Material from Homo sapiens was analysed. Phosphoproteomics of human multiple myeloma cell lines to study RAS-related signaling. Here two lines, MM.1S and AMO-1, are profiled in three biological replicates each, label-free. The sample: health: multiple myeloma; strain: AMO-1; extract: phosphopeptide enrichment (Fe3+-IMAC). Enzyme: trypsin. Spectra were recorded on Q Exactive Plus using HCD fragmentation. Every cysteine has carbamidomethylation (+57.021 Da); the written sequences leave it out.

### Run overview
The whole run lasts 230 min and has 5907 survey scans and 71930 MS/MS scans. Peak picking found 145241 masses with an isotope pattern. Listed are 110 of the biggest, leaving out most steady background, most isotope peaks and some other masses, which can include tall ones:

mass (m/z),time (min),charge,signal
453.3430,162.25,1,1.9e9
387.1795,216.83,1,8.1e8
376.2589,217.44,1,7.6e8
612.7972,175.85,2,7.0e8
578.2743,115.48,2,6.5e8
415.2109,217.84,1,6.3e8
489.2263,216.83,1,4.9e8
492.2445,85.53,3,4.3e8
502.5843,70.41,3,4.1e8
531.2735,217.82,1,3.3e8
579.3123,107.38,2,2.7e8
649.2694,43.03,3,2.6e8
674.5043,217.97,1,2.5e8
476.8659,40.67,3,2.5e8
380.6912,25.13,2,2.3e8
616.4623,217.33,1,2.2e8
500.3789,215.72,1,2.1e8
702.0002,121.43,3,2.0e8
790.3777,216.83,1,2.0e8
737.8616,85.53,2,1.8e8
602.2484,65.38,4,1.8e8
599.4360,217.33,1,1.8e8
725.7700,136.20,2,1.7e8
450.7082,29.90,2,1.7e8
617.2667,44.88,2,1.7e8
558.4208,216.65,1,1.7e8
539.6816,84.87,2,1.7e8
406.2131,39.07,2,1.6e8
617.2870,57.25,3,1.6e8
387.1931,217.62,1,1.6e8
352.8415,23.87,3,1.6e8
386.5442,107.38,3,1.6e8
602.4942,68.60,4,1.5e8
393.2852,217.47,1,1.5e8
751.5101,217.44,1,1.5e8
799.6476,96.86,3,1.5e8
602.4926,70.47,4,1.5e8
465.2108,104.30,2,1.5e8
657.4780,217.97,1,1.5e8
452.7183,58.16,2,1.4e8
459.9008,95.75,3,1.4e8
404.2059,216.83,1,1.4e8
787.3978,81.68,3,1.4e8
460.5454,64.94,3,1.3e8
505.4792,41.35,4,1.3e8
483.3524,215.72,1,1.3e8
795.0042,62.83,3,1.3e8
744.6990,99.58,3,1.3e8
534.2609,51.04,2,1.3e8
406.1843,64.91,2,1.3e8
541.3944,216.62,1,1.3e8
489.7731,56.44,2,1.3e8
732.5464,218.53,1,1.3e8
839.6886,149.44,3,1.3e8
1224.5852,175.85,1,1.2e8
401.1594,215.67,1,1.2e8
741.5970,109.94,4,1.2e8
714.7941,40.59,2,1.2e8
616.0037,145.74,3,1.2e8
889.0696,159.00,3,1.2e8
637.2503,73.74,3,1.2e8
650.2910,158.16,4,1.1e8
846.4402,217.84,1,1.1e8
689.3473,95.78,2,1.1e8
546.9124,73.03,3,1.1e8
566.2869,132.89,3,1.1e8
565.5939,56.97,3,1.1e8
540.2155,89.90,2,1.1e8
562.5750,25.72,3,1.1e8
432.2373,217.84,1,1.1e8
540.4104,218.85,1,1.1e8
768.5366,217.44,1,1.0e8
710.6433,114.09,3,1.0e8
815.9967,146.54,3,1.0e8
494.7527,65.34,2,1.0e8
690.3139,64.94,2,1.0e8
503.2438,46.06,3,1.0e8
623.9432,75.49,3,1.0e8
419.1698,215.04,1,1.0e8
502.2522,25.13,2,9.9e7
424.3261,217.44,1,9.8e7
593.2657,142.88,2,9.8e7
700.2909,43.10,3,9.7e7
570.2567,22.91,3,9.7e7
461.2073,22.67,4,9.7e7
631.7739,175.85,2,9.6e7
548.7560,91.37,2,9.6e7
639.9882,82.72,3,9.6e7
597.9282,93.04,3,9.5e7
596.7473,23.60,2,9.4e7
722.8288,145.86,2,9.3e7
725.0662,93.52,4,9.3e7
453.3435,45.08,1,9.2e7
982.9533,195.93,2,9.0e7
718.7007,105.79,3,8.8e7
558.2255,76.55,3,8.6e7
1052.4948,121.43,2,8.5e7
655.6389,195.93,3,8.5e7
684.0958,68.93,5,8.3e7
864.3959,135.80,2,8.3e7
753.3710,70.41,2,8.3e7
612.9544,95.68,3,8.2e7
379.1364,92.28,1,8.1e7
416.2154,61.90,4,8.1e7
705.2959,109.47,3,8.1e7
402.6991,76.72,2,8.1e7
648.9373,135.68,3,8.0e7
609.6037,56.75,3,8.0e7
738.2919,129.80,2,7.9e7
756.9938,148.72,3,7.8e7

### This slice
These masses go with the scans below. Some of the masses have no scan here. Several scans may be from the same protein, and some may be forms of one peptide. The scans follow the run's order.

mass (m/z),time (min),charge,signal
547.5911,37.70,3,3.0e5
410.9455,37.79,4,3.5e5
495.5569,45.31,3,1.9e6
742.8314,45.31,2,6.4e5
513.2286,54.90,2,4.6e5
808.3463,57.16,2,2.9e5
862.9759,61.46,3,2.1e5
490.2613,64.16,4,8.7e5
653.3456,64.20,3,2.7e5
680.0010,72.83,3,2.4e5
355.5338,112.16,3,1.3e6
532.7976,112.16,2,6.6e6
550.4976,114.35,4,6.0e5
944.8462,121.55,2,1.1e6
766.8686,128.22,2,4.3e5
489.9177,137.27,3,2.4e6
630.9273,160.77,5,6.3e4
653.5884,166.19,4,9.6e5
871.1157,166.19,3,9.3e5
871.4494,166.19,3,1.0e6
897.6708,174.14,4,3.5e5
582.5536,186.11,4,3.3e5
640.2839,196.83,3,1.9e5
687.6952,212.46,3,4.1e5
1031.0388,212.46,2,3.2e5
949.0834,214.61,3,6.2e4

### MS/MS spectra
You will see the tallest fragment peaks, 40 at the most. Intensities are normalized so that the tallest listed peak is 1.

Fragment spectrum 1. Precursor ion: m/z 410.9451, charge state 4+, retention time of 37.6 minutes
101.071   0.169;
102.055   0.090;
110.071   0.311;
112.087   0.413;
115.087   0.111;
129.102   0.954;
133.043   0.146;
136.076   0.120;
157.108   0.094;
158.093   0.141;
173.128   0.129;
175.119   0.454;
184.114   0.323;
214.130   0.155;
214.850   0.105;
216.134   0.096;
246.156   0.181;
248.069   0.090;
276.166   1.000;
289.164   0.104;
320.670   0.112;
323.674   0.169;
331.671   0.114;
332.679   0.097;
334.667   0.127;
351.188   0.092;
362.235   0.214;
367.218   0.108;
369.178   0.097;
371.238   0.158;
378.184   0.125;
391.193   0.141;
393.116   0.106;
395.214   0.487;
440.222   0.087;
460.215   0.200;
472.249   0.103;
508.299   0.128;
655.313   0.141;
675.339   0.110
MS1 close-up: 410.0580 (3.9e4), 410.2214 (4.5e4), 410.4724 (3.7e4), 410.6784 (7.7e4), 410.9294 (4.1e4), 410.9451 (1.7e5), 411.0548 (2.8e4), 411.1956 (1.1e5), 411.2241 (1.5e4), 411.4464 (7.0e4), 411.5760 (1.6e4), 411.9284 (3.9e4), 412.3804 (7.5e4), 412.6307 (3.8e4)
First choice: RTHLCSLSKS(+79.97)DTR [80%] / RTHLCSLS(+79.97)KSDTR [15%]
Positional isomers that this scan does not fully resolve.
From: Lck-interacting transmembrane adapter 1 (LIME1, Q9H400)
Marked peaks (best match): y2 276.166 | b3 395.214 | y1 175.119 | immonium R-17 112.087 | immonium H 110.071 | y4-98 460.215 | immonium C(cam) 133.043 | y1-17 158.093 | y3 391.193 | b4 508.299 | b5^2 334.667 | b6^2 378.184 | y6-98 675.339 | a3 367.218 | b6-18^2 369.178 | int. SK 216.134 | y1-18 157.108 | int. CS 248.069

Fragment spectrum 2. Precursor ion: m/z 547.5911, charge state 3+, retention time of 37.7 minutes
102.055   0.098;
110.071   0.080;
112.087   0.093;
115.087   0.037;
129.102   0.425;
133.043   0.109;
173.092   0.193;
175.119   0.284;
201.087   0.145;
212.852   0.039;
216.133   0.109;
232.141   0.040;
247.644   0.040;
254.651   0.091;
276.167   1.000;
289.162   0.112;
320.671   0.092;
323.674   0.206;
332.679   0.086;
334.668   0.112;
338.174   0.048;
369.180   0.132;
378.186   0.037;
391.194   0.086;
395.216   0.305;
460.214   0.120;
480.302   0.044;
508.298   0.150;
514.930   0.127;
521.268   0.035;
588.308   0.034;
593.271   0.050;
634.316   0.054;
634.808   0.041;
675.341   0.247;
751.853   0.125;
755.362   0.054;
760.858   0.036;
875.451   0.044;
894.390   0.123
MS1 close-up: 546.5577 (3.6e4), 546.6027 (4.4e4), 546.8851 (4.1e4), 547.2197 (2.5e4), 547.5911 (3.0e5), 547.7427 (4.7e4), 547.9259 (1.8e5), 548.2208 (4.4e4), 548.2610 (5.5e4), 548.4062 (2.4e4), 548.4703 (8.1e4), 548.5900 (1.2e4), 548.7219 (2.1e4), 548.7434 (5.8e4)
First choice: RTHLCSLSKS(+79.97)DTR [95%]
From: Lck-interacting transmembrane adapter 1 (LIME1, Q9H400)
Marked peaks: y2 276.167 | b3 395.216 | y1 175.119 | y6-98 675.341 | b4 508.298 | b6-18^2 369.180 | parent-98^3 514.930 | y4-98 460.214 | b5^2 334.668 | int. SK 216.133 | immonium C(cam) 133.043 | immonium R-17 112.087 | b4^2 254.651 | y3 391.194 | immonium H 110.071 | b11-98^2 634.316 | b6 755.362 | y6-98^2 338.174 | y8-98 875.451 | a4 480.302 | b6^2 378.186 | y5-98 588.308

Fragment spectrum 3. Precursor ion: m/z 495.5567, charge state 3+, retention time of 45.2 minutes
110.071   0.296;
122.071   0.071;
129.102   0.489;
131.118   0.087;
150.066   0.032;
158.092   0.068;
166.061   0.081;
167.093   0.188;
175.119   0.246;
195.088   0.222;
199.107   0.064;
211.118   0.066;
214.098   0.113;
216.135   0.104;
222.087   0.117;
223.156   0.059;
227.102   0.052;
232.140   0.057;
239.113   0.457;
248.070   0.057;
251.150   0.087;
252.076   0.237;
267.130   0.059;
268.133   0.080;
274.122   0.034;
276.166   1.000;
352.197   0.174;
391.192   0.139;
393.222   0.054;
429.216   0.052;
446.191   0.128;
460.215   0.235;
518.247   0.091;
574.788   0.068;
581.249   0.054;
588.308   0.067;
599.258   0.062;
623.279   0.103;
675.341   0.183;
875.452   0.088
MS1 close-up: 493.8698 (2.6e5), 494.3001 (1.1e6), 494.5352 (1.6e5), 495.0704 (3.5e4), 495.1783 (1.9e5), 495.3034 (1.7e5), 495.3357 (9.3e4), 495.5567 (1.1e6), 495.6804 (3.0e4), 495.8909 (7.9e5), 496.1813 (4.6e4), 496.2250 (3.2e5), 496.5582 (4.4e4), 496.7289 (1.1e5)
Against scan 2, the neutral mass is about 156.10 Da lighter. Shared peaks include that scan's y1, y2 and y3. Shifted by that mass: that scan's b3 to 239.113 (b2 here), b4 to 352.197 (b3 here), b6 to 599.258 (b5 here).
First choice: THLCSLSKS(+79.97)DTR [98%]
From: Lck-interacting transmembrane adapter 1 (LIME1, Q9H400)
Marked peaks: y2 276.166 | b2 239.113 | immonium H 110.071 | y1 175.119 | y4-98 460.215 | y6-98 675.341 | b3 352.197 | y3 391.192 | int. SK 216.135 | y9-98^2 518.247 | y8-98 875.452 | int. HL 251.150 | y10-98^2 574.788 | y1-17 158.092 | y5-98 588.308 | a2 211.118 | b5 599.258 | int. HL-28 223.156 | int. CS 248.070 | b5-18 581.249 | int. LC 274.122

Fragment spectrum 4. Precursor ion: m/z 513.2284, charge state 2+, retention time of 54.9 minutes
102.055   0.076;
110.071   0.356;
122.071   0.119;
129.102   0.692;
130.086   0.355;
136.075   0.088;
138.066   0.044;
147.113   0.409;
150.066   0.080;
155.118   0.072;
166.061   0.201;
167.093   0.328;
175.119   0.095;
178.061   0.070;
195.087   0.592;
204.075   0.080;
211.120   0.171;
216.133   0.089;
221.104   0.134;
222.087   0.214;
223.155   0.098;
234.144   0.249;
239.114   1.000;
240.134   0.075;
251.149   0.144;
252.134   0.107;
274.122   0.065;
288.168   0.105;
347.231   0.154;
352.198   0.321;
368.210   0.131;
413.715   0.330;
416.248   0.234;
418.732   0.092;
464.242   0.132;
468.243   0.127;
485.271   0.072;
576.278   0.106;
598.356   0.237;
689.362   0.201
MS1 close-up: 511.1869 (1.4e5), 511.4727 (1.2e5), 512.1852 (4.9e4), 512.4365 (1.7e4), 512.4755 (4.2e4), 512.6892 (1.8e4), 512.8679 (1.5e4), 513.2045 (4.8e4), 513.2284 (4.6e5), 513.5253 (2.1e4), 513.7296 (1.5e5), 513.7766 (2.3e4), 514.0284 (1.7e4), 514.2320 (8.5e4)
First choice: THLCS(+79.97)LSK [98%]
From: Lck-interacting transmembrane adapter 1 (LIME1, Q9H400)
Marked peaks: b2 239.114 | y1-18 129.102 | y1 147.113 | immonium H 110.071 | y1-17 130.086 | y7-98^2 413.715 | b3 352.198 | y2 234.144 | y4-98 416.248 | y6-98 689.362 | a2 211.120 | y3 347.231 | int. HL 251.149 | b2-18 221.104 | parent-98^2 464.242 | y5-98 576.278 | int. HL-28 223.155 | y2-18 216.133 | int. LC 274.122

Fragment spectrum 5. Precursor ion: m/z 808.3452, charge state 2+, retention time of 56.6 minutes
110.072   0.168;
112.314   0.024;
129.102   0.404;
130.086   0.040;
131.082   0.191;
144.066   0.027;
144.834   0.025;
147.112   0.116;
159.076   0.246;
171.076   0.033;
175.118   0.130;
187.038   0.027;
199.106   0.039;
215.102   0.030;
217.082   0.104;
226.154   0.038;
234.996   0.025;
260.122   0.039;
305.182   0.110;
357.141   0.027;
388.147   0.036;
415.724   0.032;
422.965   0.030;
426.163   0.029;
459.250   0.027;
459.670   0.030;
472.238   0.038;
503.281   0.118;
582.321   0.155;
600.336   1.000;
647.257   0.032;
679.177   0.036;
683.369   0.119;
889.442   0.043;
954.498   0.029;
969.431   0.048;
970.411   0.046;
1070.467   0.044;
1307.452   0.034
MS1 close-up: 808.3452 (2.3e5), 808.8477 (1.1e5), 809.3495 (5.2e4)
First choice: SATDGNTSTT(+79.97)PPTSAK [85%] / SATDGNTS(+79.97)TTPPTSAK [10%]
Positional isomers that this scan does not fully resolve.
From: Cullin-4B (CUL4B, Q13620)
Marked peaks (best match): y6 600.336 | y1-18 129.102 | b2 159.076 | a2 131.082 | y6-18 582.321 | y7-98 683.369 | y5 503.281 | y1 147.112 | y3 305.182 | int. TD 217.082 | y9 969.431 | y10 1070.467 | y1-17 130.086 | int. PT 199.106 | b3 260.122 | int. TDGN 388.147 | b7 647.257 | b4-18 357.141

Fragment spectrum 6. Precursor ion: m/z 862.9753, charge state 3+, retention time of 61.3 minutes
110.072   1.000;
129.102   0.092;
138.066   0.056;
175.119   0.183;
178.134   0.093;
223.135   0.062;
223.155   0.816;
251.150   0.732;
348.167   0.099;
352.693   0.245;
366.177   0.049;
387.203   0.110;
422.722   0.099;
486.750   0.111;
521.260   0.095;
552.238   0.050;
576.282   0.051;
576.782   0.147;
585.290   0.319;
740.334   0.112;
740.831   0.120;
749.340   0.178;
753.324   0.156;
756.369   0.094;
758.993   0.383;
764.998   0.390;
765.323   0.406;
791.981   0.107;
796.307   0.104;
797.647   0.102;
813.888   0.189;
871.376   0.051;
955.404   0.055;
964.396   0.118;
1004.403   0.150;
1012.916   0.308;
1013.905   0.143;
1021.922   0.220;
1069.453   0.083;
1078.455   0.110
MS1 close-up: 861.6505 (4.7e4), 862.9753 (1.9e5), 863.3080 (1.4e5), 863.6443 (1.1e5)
First choice: HLDGEEDGSS(+79.97)DQS(+79.97)QAS(+79.97)GTTGGRR [25%] / HLDGEEDGS(+79.97)S(+79.97)DQSQAS(+79.97)GTTGGRR [25%] / HLDGEEDGS(+79.97)SDQS(+79.97)QAS(+79.97)GTTGGRR [25%] / anything else [25%]
Positional isomers that this scan does not fully resolve.
From: Melanoma-associated antigen D2 (MAGED2, Q9UNF1), if the peptide is right
Marked peaks (best match): immonium H 110.072 | a2 223.155 | b2 251.150 | y7^2 352.693 | y1 175.119 | y10-98^2 486.750 | y8-98^2 387.203 | b7 796.307 | y9-98^2 422.722 | b3-18 348.167 | y4^2 223.135 | y8 871.376 | b5 552.238 | b3 366.177

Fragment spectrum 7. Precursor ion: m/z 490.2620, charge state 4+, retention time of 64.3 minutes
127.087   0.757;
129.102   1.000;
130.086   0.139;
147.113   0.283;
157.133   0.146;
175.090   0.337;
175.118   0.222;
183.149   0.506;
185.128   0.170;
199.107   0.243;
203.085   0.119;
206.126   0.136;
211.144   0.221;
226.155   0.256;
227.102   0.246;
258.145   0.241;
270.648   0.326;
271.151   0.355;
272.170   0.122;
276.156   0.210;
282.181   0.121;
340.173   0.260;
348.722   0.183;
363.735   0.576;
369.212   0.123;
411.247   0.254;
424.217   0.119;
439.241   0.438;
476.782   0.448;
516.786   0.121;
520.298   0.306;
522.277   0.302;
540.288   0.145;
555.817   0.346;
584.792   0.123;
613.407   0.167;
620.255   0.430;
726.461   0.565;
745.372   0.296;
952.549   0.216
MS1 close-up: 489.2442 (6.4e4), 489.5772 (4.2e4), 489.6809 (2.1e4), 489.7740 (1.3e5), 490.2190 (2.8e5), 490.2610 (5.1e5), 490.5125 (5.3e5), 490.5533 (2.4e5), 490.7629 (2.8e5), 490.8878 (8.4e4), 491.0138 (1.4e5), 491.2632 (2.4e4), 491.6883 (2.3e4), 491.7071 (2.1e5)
First choice: RNS(+79.97)VTPLASPEPTKKPR [98%]
From: 6-phosphofructo-2-kinase/fructose-2,6-bisphosphatase 3 (PFKFB3, Q16875)
Marked peaks: y6^2 363.735 | y6 726.461 | int. PL-28 183.149 | y8^2 476.782 | b4-98 439.241 | b5-18 620.255 | b2 271.151 | y10^2 555.817 | b5-98^2 270.648 | y9^2 520.298 | b3-98 340.173 | int. KP 226.155 | int. PE 227.102 | int. TP 199.107 | y1 175.118 | int. PL 211.144 | y8 952.549 | int. LA 185.128 | int. LA-28 157.133 | b5-98 540.288 | int. PLAS 369.212 | y2 272.170 | int. PLA 282.181

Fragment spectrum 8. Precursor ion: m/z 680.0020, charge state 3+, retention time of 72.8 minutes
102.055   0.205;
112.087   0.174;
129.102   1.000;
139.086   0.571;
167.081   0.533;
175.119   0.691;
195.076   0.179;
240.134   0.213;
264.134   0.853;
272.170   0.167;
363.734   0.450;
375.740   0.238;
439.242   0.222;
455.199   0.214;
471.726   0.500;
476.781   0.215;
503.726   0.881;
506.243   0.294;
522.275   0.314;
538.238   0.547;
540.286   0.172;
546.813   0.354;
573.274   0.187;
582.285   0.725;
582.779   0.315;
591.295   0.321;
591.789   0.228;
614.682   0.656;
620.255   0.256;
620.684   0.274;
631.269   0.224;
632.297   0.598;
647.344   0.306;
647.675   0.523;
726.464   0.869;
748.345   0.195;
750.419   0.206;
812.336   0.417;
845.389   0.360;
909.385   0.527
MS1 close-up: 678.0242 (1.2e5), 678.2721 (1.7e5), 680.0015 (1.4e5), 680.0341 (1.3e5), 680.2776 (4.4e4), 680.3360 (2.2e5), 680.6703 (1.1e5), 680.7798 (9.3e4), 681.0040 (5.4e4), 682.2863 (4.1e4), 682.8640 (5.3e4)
Compared with scan 7, the neutral mass is about 79.97 Da heavier. Recurring here: that scan's y1, y2, y6, y6^2 and y8^2.
First choice: RNS(+79.97)VTPLAS(+79.97)PEPTKKPR [75%] / RNSVT(+79.97)PLAS(+79.97)PEPTKKPR [10%]
Positional isomers that this scan does not fully resolve.
From: 6-phosphofructo-2-kinase/fructose-2,6-bisphosphatase 3 (PFKFB3, Q16875)
Marked peaks (best match): y6 726.464 | y1 175.119 | parent-98^3 iso1 647.675 | y6^2 363.734 | y10-98^2 546.813 | parent-98^3 647.344 | b5-18 620.255 | b4-98 439.242 | y8^2 476.781 | b7-98 750.419 | immonium E 102.055 | immonium R-17 112.087 | b5-98 540.286 | y2 272.170

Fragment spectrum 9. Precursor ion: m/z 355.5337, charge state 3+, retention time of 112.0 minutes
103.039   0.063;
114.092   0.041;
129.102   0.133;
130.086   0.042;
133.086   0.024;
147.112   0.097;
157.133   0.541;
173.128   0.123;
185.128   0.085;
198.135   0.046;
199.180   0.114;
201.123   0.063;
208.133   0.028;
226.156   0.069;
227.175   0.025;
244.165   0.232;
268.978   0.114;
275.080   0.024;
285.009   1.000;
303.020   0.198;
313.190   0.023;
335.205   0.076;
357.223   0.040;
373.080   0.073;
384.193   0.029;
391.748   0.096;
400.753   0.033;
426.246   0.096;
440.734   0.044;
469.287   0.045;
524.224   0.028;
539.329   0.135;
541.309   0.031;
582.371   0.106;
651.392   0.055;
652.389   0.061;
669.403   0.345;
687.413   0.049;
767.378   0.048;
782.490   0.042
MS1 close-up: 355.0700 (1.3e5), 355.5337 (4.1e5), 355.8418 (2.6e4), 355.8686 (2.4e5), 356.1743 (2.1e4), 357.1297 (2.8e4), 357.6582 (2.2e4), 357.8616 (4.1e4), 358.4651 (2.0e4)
First choice: ALLSLRS(+79.97)PK [98%]
From: Melanoma-associated antigen D2 (MAGED2, Q9UNF1)
Marked peaks: a2 157.133 | y6-98 669.403 | y2 244.165 | y1-18 129.102 | int. LS-28 173.128 | int. LL-28 199.180 | y5-98 582.371 | y1 147.112 | y7-98^2 391.748 | b2 185.128 | y6-98^2 335.205 | y2-18 226.156 | int. LS 201.123 | y6 767.378 | y4-98 469.287 | y7^2 440.734 | y1-17 130.086 | y7-98 782.490 | int. SLR 357.223 | y6^2 384.193 | int. SLRS(+79.97) 524.224 | int. LL 227.175 | y3-98 313.190

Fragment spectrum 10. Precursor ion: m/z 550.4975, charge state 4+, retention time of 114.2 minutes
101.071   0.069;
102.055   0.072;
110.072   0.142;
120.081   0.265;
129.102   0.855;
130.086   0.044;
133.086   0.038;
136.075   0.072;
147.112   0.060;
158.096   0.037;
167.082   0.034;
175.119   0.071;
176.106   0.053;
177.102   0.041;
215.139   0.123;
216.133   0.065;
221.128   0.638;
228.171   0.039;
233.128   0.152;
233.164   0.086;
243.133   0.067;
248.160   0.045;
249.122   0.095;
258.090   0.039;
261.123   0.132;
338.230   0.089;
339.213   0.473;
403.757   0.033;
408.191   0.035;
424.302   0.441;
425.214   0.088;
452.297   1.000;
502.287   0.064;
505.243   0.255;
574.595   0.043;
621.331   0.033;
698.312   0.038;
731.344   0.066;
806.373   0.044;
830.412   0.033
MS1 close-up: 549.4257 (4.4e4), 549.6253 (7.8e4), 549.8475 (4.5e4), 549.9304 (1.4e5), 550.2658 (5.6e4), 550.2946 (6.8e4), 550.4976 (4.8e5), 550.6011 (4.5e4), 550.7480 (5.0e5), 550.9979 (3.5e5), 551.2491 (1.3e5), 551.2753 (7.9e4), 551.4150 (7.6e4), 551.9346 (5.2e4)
First choice: TFLESKEELSHS(+79.97)PEPCTK [70%] / TFLESKEELS(+79.97)HSPEPCTK [15%]
Positional isomers that this scan does not fully resolve.
From: Lysine-specific demethylase 5C (KDM5C, P41229)
Marked peaks (best match): y1-18 129.102 | a2 221.128 | immonium F 120.081 | y4 505.243 | immonium H 110.072 | b2 249.122 | immonium E 102.055 | y6 731.344 | y1 147.112 | y2 248.160 | y1-17 130.086 | y12-98^2 698.312 | y3 408.191

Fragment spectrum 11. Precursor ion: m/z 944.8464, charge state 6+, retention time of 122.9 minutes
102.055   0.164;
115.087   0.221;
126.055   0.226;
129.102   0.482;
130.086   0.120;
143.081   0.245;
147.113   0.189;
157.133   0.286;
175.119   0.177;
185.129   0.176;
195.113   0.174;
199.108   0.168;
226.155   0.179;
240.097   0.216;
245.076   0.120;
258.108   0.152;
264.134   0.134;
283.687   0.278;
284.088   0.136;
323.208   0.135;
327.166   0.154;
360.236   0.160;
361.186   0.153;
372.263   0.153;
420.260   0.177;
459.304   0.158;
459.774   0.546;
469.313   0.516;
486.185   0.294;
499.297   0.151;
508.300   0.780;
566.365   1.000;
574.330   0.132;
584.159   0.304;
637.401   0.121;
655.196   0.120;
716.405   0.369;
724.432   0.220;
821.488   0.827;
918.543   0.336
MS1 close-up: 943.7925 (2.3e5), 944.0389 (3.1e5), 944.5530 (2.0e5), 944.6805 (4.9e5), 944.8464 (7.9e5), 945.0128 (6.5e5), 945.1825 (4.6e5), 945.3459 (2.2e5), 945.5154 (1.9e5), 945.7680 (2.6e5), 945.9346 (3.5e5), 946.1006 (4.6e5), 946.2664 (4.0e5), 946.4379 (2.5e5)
First choice: none found

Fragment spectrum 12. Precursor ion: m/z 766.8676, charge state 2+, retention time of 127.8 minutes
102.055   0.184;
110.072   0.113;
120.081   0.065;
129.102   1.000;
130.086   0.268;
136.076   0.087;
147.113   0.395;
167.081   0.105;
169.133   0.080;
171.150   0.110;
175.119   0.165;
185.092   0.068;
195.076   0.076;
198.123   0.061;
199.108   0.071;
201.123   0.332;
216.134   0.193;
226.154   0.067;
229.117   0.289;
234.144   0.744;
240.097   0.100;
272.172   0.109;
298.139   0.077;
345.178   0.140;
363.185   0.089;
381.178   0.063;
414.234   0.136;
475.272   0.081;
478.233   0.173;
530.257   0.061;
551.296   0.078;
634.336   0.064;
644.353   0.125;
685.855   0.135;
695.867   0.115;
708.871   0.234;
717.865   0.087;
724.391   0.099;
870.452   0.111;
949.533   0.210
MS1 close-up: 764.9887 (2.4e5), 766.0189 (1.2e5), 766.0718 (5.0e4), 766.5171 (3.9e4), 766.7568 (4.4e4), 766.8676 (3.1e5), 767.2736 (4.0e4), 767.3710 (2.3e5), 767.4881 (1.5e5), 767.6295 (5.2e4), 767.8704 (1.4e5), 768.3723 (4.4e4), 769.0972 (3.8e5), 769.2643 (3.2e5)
First choice: VESTS(+79.97)PKTFLESK [60%] / VES(+79.97)TSPKTFLESK [30%] / VEST(+79.97)SPKTFLESK [10%]
Positional isomers that this scan does not fully resolve.
From: Lysine-specific demethylase 5C (KDM5C, P41229)
Marked peaks (best match): y1-18 129.102 | y2 234.144 | y1 147.113 | a2 201.123 | b2 229.117 | y1-17 130.086 | y8 949.533 | y2-18 216.134 | immonium E 102.055 | y3-18 345.178 | y6 724.391 | y3 363.185 | y8^2 475.272 | b3-18 298.139 | int. PK 226.154 | immonium F 120.081

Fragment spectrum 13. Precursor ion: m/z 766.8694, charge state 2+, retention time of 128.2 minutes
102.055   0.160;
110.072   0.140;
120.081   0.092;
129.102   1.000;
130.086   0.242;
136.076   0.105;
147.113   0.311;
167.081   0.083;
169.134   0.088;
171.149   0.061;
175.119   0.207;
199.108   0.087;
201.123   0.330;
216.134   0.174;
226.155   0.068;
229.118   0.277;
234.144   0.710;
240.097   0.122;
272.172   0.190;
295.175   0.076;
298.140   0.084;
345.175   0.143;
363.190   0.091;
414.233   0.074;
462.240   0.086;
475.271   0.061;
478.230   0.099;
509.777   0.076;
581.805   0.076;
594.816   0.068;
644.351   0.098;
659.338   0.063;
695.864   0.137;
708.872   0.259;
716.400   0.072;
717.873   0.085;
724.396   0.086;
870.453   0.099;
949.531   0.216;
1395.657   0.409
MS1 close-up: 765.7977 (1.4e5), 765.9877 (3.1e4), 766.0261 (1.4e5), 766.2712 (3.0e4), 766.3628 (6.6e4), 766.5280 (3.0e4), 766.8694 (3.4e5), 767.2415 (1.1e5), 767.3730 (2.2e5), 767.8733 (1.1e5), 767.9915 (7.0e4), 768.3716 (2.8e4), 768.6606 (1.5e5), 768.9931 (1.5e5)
First choice: VESTS(+79.97)PKTFLESK [90%] / VES(+79.97)TSPKTFLESK [5%]
Positional isomers that this scan does not fully resolve.
From: Lysine-specific demethylase 5C (KDM5C, P41229)
Marked peaks (best match): y1-18 129.102 | y2 234.144 | a2 201.123 | y1 147.113 | b2 229.118 | y1-17 130.086 | y8 949.531 | y2-18 216.134 | immonium E 102.055 | y3-18 345.175 | immonium F 120.081 | y3 363.190 | parent-98^2 717.873 | b3-18 298.140 | y9-98^2 509.777 | int. PKTFLE 716.400 | int. PK 226.155 | y8^2 475.271

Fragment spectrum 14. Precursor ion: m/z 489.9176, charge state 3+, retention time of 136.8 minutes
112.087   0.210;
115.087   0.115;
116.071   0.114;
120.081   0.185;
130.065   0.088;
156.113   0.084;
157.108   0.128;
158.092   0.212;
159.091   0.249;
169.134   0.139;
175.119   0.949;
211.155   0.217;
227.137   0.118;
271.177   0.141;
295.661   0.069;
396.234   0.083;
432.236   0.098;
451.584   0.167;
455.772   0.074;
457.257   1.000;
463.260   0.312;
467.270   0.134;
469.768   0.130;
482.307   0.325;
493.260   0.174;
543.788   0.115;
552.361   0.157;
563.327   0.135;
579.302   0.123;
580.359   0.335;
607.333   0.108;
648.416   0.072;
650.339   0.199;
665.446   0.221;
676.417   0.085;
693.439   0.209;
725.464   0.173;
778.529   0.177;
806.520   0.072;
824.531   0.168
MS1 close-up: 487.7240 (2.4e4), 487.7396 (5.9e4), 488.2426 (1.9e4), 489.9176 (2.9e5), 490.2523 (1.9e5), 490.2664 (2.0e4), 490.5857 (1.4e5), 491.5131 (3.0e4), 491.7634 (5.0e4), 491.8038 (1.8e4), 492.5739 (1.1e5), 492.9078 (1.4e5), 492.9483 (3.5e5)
First choice: RAS(+79.97)RGPIAFWAR [99%]
From: Melanoma-associated antigen D2 (MAGED2, Q9UNF1)
Marked peaks: parent-98^3 457.257 | y1 175.119 | immonium W 159.091 | y1-17 158.092 | immonium R-17 112.087 | y5 650.339 | immonium F 120.081 | b9-98^2 469.768 | y1-18 157.108 | y4 579.302 | b4-98^2 227.137 | b6-98 607.333 | y3 432.236 | b8-98^2 396.234

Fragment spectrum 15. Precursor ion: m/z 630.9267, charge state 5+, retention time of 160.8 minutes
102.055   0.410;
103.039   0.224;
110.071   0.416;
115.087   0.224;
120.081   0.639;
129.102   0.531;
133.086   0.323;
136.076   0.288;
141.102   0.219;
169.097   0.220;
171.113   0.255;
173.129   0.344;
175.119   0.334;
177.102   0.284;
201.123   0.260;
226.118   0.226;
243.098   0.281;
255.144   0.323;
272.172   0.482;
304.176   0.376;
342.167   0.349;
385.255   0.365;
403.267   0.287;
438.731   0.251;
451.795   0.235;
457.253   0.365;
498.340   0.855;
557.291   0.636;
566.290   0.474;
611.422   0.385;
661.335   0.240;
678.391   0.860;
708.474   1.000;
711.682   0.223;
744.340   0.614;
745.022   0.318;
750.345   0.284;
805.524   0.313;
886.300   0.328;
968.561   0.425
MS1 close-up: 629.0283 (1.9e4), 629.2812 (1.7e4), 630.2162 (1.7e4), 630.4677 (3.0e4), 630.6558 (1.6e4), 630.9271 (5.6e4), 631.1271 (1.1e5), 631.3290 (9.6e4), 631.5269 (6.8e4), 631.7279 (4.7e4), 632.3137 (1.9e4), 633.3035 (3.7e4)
First choice: RFS(+79.97)DSSGSLTPPGHRPPHPASPPPLLLPR [45%] / RFSDS(+79.97)SGSLTPPGHRPPHPASPPPLLLPR [15%] / RFSDSS(+79.97)GSLTPPGHRPPHPASPPPLLLPR [15%] / RFSDSSGS(+79.97)LTPPGHRPPHPASPPPLLLPR [5%] / anything else [20%]
Positional isomers that this scan does not fully resolve.
From: Protein ENTREP3 (ENTREP3, P81408)
Marked peaks (best match): y6 708.474 | y19^3 678.391 | y4 498.340 | immonium F 120.081 | y2 272.172 | y18^2 968.561 | immonium H 110.071 | y5 611.422 | b2 304.176 | y3 385.255 | int. SL-28 173.129 | y1 175.119 | b8-18 886.300 | y2-17 255.144 | y7 805.524 | y7^2 403.267 | b21^3 750.345 | int. SL 201.123 | y8^2 451.795 | int. PA 169.097 | int. PA-28 141.102

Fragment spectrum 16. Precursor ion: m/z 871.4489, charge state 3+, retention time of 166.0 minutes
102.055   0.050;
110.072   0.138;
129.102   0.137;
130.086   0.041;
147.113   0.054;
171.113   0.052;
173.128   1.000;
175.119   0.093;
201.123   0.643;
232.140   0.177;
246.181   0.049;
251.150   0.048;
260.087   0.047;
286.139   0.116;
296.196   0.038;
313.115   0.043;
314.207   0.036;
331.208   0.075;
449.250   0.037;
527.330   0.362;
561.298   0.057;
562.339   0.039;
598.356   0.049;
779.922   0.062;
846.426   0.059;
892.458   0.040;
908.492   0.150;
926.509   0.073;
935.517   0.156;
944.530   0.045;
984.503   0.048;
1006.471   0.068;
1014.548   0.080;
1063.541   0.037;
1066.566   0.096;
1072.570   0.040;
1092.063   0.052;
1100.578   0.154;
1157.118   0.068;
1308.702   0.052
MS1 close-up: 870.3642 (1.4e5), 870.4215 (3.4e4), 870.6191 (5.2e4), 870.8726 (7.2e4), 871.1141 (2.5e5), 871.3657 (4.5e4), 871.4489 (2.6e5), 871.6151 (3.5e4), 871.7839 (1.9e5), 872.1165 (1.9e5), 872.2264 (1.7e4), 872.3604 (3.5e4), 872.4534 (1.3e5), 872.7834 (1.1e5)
First choice: SLLGDSAPTLHLNKGTPSQS(+79.97)PVVGR via the M+1 peak [85%] / SLLGDSAPTLHLNKGTPS(+79.97)QSPVVGR via the M+1 peak [10%]
Positional isomers that this scan does not fully resolve.
From: Arf-GAP domain and FG repeat-containing protein 1 (AGFG1, P52594)
Marked peaks (best match): a2 173.128 | b2 201.123 | y5 527.330 | y2 232.140 | y18-98^2 935.517 | y22-98^2 1100.578 | y9-98 908.492 | immonium H 110.072 | int. LGD 286.139 | y11-98 1066.566 | y1 175.119 | y20-98^2 1014.548 | y3 331.208 | y23-98^2 1157.118 | y9 1006.471 | y15-98^2 779.922 | y13-98 1308.702 | int. LG 171.113 | int. LH 251.150 | y18^2 984.503 | int. GDS 260.087 | b3-18 296.196 | y20^2 1063.541 | int. PTLH 449.250 | b3 314.207

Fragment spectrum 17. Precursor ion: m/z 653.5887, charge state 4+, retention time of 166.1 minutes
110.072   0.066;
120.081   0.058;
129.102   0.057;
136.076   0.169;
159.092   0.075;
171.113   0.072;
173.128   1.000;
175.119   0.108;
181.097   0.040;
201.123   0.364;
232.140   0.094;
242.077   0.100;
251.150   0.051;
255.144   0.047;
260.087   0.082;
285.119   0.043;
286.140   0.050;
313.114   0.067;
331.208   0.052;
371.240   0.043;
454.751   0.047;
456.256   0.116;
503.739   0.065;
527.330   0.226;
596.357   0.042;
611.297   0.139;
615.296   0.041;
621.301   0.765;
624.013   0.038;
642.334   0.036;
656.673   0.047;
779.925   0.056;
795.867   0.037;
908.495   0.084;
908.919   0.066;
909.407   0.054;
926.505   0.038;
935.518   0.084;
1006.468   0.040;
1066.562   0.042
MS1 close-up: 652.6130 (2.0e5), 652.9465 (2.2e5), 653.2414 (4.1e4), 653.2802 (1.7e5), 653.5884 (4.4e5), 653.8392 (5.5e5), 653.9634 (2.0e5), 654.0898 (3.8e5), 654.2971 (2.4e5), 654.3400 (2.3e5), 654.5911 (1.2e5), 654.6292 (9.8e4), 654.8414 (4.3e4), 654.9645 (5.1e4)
First choice: SLLGDSAPTLHLNKGTPSQS(+79.97)PVVGR [85%] / anything else [15%]
From: Arf-GAP domain and FG repeat-containing protein 1 (AGFG1, P52594)
Marked peaks: a2 173.128 | b2 201.123 | y5 527.330 | y1 175.119 | int. GDS-18 242.077 | y2 232.140 | y9-98 908.495 | y18-98^2 935.518 | int. GDS 260.087 | int. LG 171.113 | immonium H 110.072 | y9^2 503.739 | y15-98^2 779.925 | y3 331.208 | int. LH 251.150 | int. LGD 286.140 | y9-98^2 454.751 | y18^3 656.673 | y6-98 596.357 | y11-98 1066.562 | y9 1006.468

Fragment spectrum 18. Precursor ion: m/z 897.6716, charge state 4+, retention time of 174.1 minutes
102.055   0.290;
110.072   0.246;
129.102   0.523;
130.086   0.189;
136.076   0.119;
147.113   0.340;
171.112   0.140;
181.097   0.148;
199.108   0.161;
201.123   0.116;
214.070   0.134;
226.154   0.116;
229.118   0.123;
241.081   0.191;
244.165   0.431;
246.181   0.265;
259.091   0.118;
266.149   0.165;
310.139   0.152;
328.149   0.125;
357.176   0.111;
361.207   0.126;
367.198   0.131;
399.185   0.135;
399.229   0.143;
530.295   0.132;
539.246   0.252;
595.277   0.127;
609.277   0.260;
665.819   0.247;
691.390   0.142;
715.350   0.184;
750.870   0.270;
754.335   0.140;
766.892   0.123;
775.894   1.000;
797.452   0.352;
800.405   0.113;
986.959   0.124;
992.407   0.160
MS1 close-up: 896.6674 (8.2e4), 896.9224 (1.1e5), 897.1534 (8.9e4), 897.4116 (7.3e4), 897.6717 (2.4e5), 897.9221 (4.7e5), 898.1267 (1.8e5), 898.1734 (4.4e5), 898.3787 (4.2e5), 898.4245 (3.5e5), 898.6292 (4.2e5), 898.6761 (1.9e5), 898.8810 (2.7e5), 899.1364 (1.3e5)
First choice: TSSVVEEHFQASVS(+79.97)PTEAAPPATGDQSPGLGTQPK [25%] / TSSVVEEHFQAS(+79.97)VSPTEAAPPATGDQSPGLGTQPK [10%] / TSS(+79.97)VVEEHFQASVSPTEAAPPATGDQSPGLGTQPK [5%] / TS(+79.97)SVVEEHFQASVSPTEAAPPATGDQSPGLGTQPK [5%] / anything else [55%]
Positional isomers that this scan does not fully resolve.
From: Zinc finger ZZ-type and EF-hand domain-containing protein 1 (ZZEF1, O43149), if the peptide is right
Marked peaks (best match): y16^2 775.894 | y1-18 129.102 | y2 244.165 | y8 797.452 | y1 147.113 | immonium E 102.055 | int. PPATGD 539.246 | immonium H 110.072 | y1-17 130.086 | int. APP 266.149 | int. PTE-18 310.139 | y8^2 399.229 | int. PTEA 399.185 | y5 530.295 | int. PPAT 367.198 | int. PTE 328.149 | y16-18^2 766.892 | y2-18 226.154 | b4-18 357.176

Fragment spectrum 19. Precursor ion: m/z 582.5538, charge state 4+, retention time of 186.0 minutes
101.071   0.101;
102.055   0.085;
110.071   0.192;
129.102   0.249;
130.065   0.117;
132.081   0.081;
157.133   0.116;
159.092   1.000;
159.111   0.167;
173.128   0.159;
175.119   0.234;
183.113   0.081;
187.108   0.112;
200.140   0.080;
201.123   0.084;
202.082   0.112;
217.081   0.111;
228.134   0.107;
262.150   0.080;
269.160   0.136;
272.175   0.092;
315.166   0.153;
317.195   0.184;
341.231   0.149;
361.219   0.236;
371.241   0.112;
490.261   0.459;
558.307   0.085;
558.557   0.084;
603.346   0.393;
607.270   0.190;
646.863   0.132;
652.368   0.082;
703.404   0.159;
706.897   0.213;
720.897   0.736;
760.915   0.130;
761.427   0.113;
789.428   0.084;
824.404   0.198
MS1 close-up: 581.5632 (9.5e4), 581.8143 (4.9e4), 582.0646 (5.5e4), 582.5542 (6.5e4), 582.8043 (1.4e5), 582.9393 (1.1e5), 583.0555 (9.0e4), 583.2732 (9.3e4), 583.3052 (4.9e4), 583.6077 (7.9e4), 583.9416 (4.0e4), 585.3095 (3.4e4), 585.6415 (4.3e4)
First choice: ALRPAS(+79.97)MDLLRPHWLEVSR [99%]
From: Lck-interacting transmembrane adapter 1 (LIME1, Q9H400)
Marked peaks: immonium W 159.092 | b13-98^2 720.897 | y4 490.261 | y5 603.346 | y3 361.219 | y1 175.119 | b8-98 824.404 | immonium H 110.071 | int. VS-28 159.111 | y11^2 703.404 | b3 341.231 | y10^2 646.863 | y12^2 760.915 | a2 157.133 | int. VS 187.108 | immonium E 102.055 | y6 789.428 | b12-98^2 652.368 | y2 262.150

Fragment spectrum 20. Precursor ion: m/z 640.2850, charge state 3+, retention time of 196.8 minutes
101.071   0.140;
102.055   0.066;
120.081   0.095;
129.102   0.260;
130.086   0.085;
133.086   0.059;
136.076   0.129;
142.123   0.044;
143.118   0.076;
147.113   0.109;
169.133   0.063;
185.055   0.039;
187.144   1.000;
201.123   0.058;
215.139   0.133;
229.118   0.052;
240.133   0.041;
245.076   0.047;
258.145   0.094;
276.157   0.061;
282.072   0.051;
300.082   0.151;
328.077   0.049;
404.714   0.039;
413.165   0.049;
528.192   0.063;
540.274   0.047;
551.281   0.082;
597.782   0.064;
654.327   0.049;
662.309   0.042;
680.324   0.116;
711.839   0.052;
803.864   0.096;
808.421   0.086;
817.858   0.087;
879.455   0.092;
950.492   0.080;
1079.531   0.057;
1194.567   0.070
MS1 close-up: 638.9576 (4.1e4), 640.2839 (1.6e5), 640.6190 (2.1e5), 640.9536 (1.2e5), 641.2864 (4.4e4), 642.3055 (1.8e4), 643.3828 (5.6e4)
First choice: TLS(+79.97)DDLDEAAKEFQEK [99%]
From: RNA cytidine acetyltransferase (NAT10, Q9H0A0)
Marked peaks: a2 187.144 | y1-18 129.102 | immonium Q 101.071 | b2 215.139 | y5 680.324 | y1 147.113 | y14-98^2 803.864 | immonium F 120.081 | y2-18 258.145 | y7 879.455 | y6 808.421 | y1-17 130.086 | y4 551.281 | y8 950.492 | y10 1194.567 | immonium E 102.055 | y10^2 597.782 | y2 276.157 | int. DL-28 201.123 | y9 1079.531 | int. DL 229.118 | y12^2 711.839 | y11^2 654.327 | y9^2 540.274 | int. DE 245.076 | y5-18 662.309 | y6^2 404.714

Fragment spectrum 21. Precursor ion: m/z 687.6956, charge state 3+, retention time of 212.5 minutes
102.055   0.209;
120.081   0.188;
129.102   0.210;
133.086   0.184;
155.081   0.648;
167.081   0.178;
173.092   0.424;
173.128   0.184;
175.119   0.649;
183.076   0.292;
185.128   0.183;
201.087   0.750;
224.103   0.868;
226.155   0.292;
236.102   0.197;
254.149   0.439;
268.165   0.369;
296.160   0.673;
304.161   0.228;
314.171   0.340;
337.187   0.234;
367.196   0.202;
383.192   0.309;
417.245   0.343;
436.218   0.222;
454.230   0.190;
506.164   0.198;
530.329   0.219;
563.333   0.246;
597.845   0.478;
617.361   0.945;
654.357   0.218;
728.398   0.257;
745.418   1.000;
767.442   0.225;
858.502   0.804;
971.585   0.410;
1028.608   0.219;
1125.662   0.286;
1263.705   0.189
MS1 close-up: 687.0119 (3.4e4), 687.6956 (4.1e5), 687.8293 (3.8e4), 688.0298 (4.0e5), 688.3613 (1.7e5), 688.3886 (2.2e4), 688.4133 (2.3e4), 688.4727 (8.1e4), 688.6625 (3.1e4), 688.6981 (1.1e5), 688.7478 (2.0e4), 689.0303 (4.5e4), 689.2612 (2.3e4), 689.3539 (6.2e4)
First choice: EALASLPSS(+79.97)PGLLQSLLER [95%]
From: Lysine-specific demethylase 5C (KDM5C, P41229)
Marked peaks: y6 745.418 | y5 617.361 | y7 858.502 | b2 201.087 | b3-18 296.160 | y1 175.119 | int. PG 155.081 | y11-98^2 597.845 | a2 173.092 | y8 971.585 | int. PGL 268.165 | y3 417.245 | b3 314.171 | b2-18 183.076 | y10 1125.662 | y6-17 728.398 | y10^2 563.333 | y2 304.161 | y4 530.329 | y9 1028.608 | a1 102.055 | b4-18 367.196 | int. PSS(+79.97)PG 506.164 | b5-18 454.230 | int. AL 185.128

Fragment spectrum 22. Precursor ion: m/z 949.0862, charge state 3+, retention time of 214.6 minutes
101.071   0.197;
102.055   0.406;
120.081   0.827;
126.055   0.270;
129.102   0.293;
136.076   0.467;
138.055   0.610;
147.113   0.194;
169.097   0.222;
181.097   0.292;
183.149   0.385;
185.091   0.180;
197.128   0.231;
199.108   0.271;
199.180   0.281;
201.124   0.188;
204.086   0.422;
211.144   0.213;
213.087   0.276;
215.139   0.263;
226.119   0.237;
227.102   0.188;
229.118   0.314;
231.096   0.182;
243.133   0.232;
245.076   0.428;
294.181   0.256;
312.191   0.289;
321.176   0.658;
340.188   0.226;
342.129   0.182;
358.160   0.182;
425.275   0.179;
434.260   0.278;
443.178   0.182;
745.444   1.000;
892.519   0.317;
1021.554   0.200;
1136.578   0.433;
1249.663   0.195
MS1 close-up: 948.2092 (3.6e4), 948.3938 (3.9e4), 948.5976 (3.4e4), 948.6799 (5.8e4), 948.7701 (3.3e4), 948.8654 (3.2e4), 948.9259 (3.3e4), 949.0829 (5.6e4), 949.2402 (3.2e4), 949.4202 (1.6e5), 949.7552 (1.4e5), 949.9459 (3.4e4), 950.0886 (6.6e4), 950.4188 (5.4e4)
First choice: ETETFSDS(+79.97)S(+79.97)PIEIIDEFPTLISSK [35%] / ETETFS(+79.97)DSS(+79.97)PIEIIDEFPTLISSK [30%] / ETET(+79.97)FSDSS(+79.97)PIEIIDEFPTLISSK [10%] / ETETFS(+79.97)DS(+79.97)SPIEIIDEFPTLISSK [5%] / anything else [20%]
Positional isomers that this scan does not fully resolve.
From: Reticulon-4 (RTN4, Q9NQC3), if the peptide is right
Marked peaks (best match): y7 745.444 | immonium F 120.081 | y3 321.176 | y10 1136.578 | int. DE 245.076 | a1 102.055 | int. PI-28 183.149 | y8 892.519 | int. ID 229.118 | y1-18 129.102 | int. PT-18 181.097 | int. PTL 312.191 | y4 434.260 | b2-18 213.087 | int. PT 199.108 | int. TL 215.139 | int. PTL-18 294.181 | int. IE 243.133 | int. TL-18 197.128 | int. PIE 340.188 | int. PI 211.144 | y9 1021.554 | y11 1249.663 | y1 147.113 | int. IS 201.124 | b2 231.096 | b3-18 342.129 | b4-18 443.178 | int. IDE 358.160 | int. PTLI 425.275

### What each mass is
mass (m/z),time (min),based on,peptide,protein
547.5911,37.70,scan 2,RTHLCSLSKS(+79.97)DTR,LIME1
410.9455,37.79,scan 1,RTHLCSLSKS(+79.97)DTR (site uncertain),LIME1
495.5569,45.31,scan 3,THLCSLSKS(+79.97)DTR,LIME1
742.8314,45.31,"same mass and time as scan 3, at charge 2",THLCSLSKS(+79.97)DTR,LIME1
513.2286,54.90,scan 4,THLCS(+79.97)LSK,LIME1
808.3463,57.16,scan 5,SATDGNTSTT(+79.97)PPTSAK (site uncertain),CUL4B
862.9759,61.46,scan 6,HLDGEEDGSS(+79.97)DQS(+79.97)QAS(+79.97)GTTGGRR (only a guess),"MAGED2, if the peptide is right"
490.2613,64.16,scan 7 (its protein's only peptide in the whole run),RNS(+79.97)VTPLASPEPTKKPR,PFKFB3 (rests on one peptide)
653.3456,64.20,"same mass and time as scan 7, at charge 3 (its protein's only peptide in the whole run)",RNS(+79.97)VTPLASPEPTKKPR,PFKFB3 (rests on one peptide)
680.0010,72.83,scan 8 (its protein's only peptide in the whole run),RNS(+79.97)VTPLAS(+79.97)PEPTKKPR (site uncertain),PFKFB3 (rests on one peptide)
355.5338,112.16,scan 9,ALLSLRS(+79.97)PK,MAGED2
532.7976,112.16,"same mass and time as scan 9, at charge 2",ALLSLRS(+79.97)PK,MAGED2
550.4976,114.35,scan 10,TFLESKEELSHS(+79.97)PEPCTK (site uncertain),KDM5C
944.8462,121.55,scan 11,unlabelled,-
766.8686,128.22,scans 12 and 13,VESTS(+79.97)PKTFLESK (site uncertain),KDM5C
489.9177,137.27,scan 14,RAS(+79.97)RGPIAFWAR,MAGED2
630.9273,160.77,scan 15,RFS(+79.97)DSSGSLTPPGHRPPHPASPPPLLLPR (site uncertain),ENTREP3
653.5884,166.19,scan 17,SLLGDSAPTLHLNKGTPSQS(+79.97)PVVGR,AGFG1
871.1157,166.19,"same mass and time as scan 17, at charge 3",SLLGDSAPTLHLNKGTPSQS(+79.97)PVVGR,AGFG1
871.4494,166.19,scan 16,SLLGDSAPTLHLNKGTPSQS(+79.97)PVVGR via the M+1 peak (site uncertain),AGFG1
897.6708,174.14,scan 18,TSSVVEEHFQASVS(+79.97)PTEAAPPATGDQSPGLGTQPK (only a guess),"ZZEF1, if the peptide is right"
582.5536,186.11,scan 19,ALRPAS(+79.97)MDLLRPHWLEVSR,LIME1
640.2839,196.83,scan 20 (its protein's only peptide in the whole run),TLS(+79.97)DDLDEAAKEFQEK,NAT10 (rests on one peptide)
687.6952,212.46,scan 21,EALASLPSS(+79.97)PGLLQSLLER,KDM5C
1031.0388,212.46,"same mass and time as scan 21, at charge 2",EALASLPSS(+79.97)PGLLQSLLER,KDM5C
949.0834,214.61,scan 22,ETETFSDS(+79.97)S(+79.97)PIEIIDEFPTLISSK (only a guess),"RTN4, if the peptide is right"

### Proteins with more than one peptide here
- Scans 1, 2, 3, 4 and 19: 4 peptides of Lck-interacting transmembrane adapter 1 (LIME1, Q9H400). These scans cover residues 65-77 and 90-108 of its 295 residues.
- Scans 9 and 14: 2 peptides of Melanoma-associated antigen D2 (MAGED2, Q9UNF1). These scans cover residues 216-227 and 241-249 of its 606 residues. Scan 6 may belong here too.
- Scans 10, 12, 13 and 21: 3 peptides of Lysine-specific demethylase 5C (KDM5C, P41229). These scans cover residues 283-307 and 889-907 of its 1560 residues.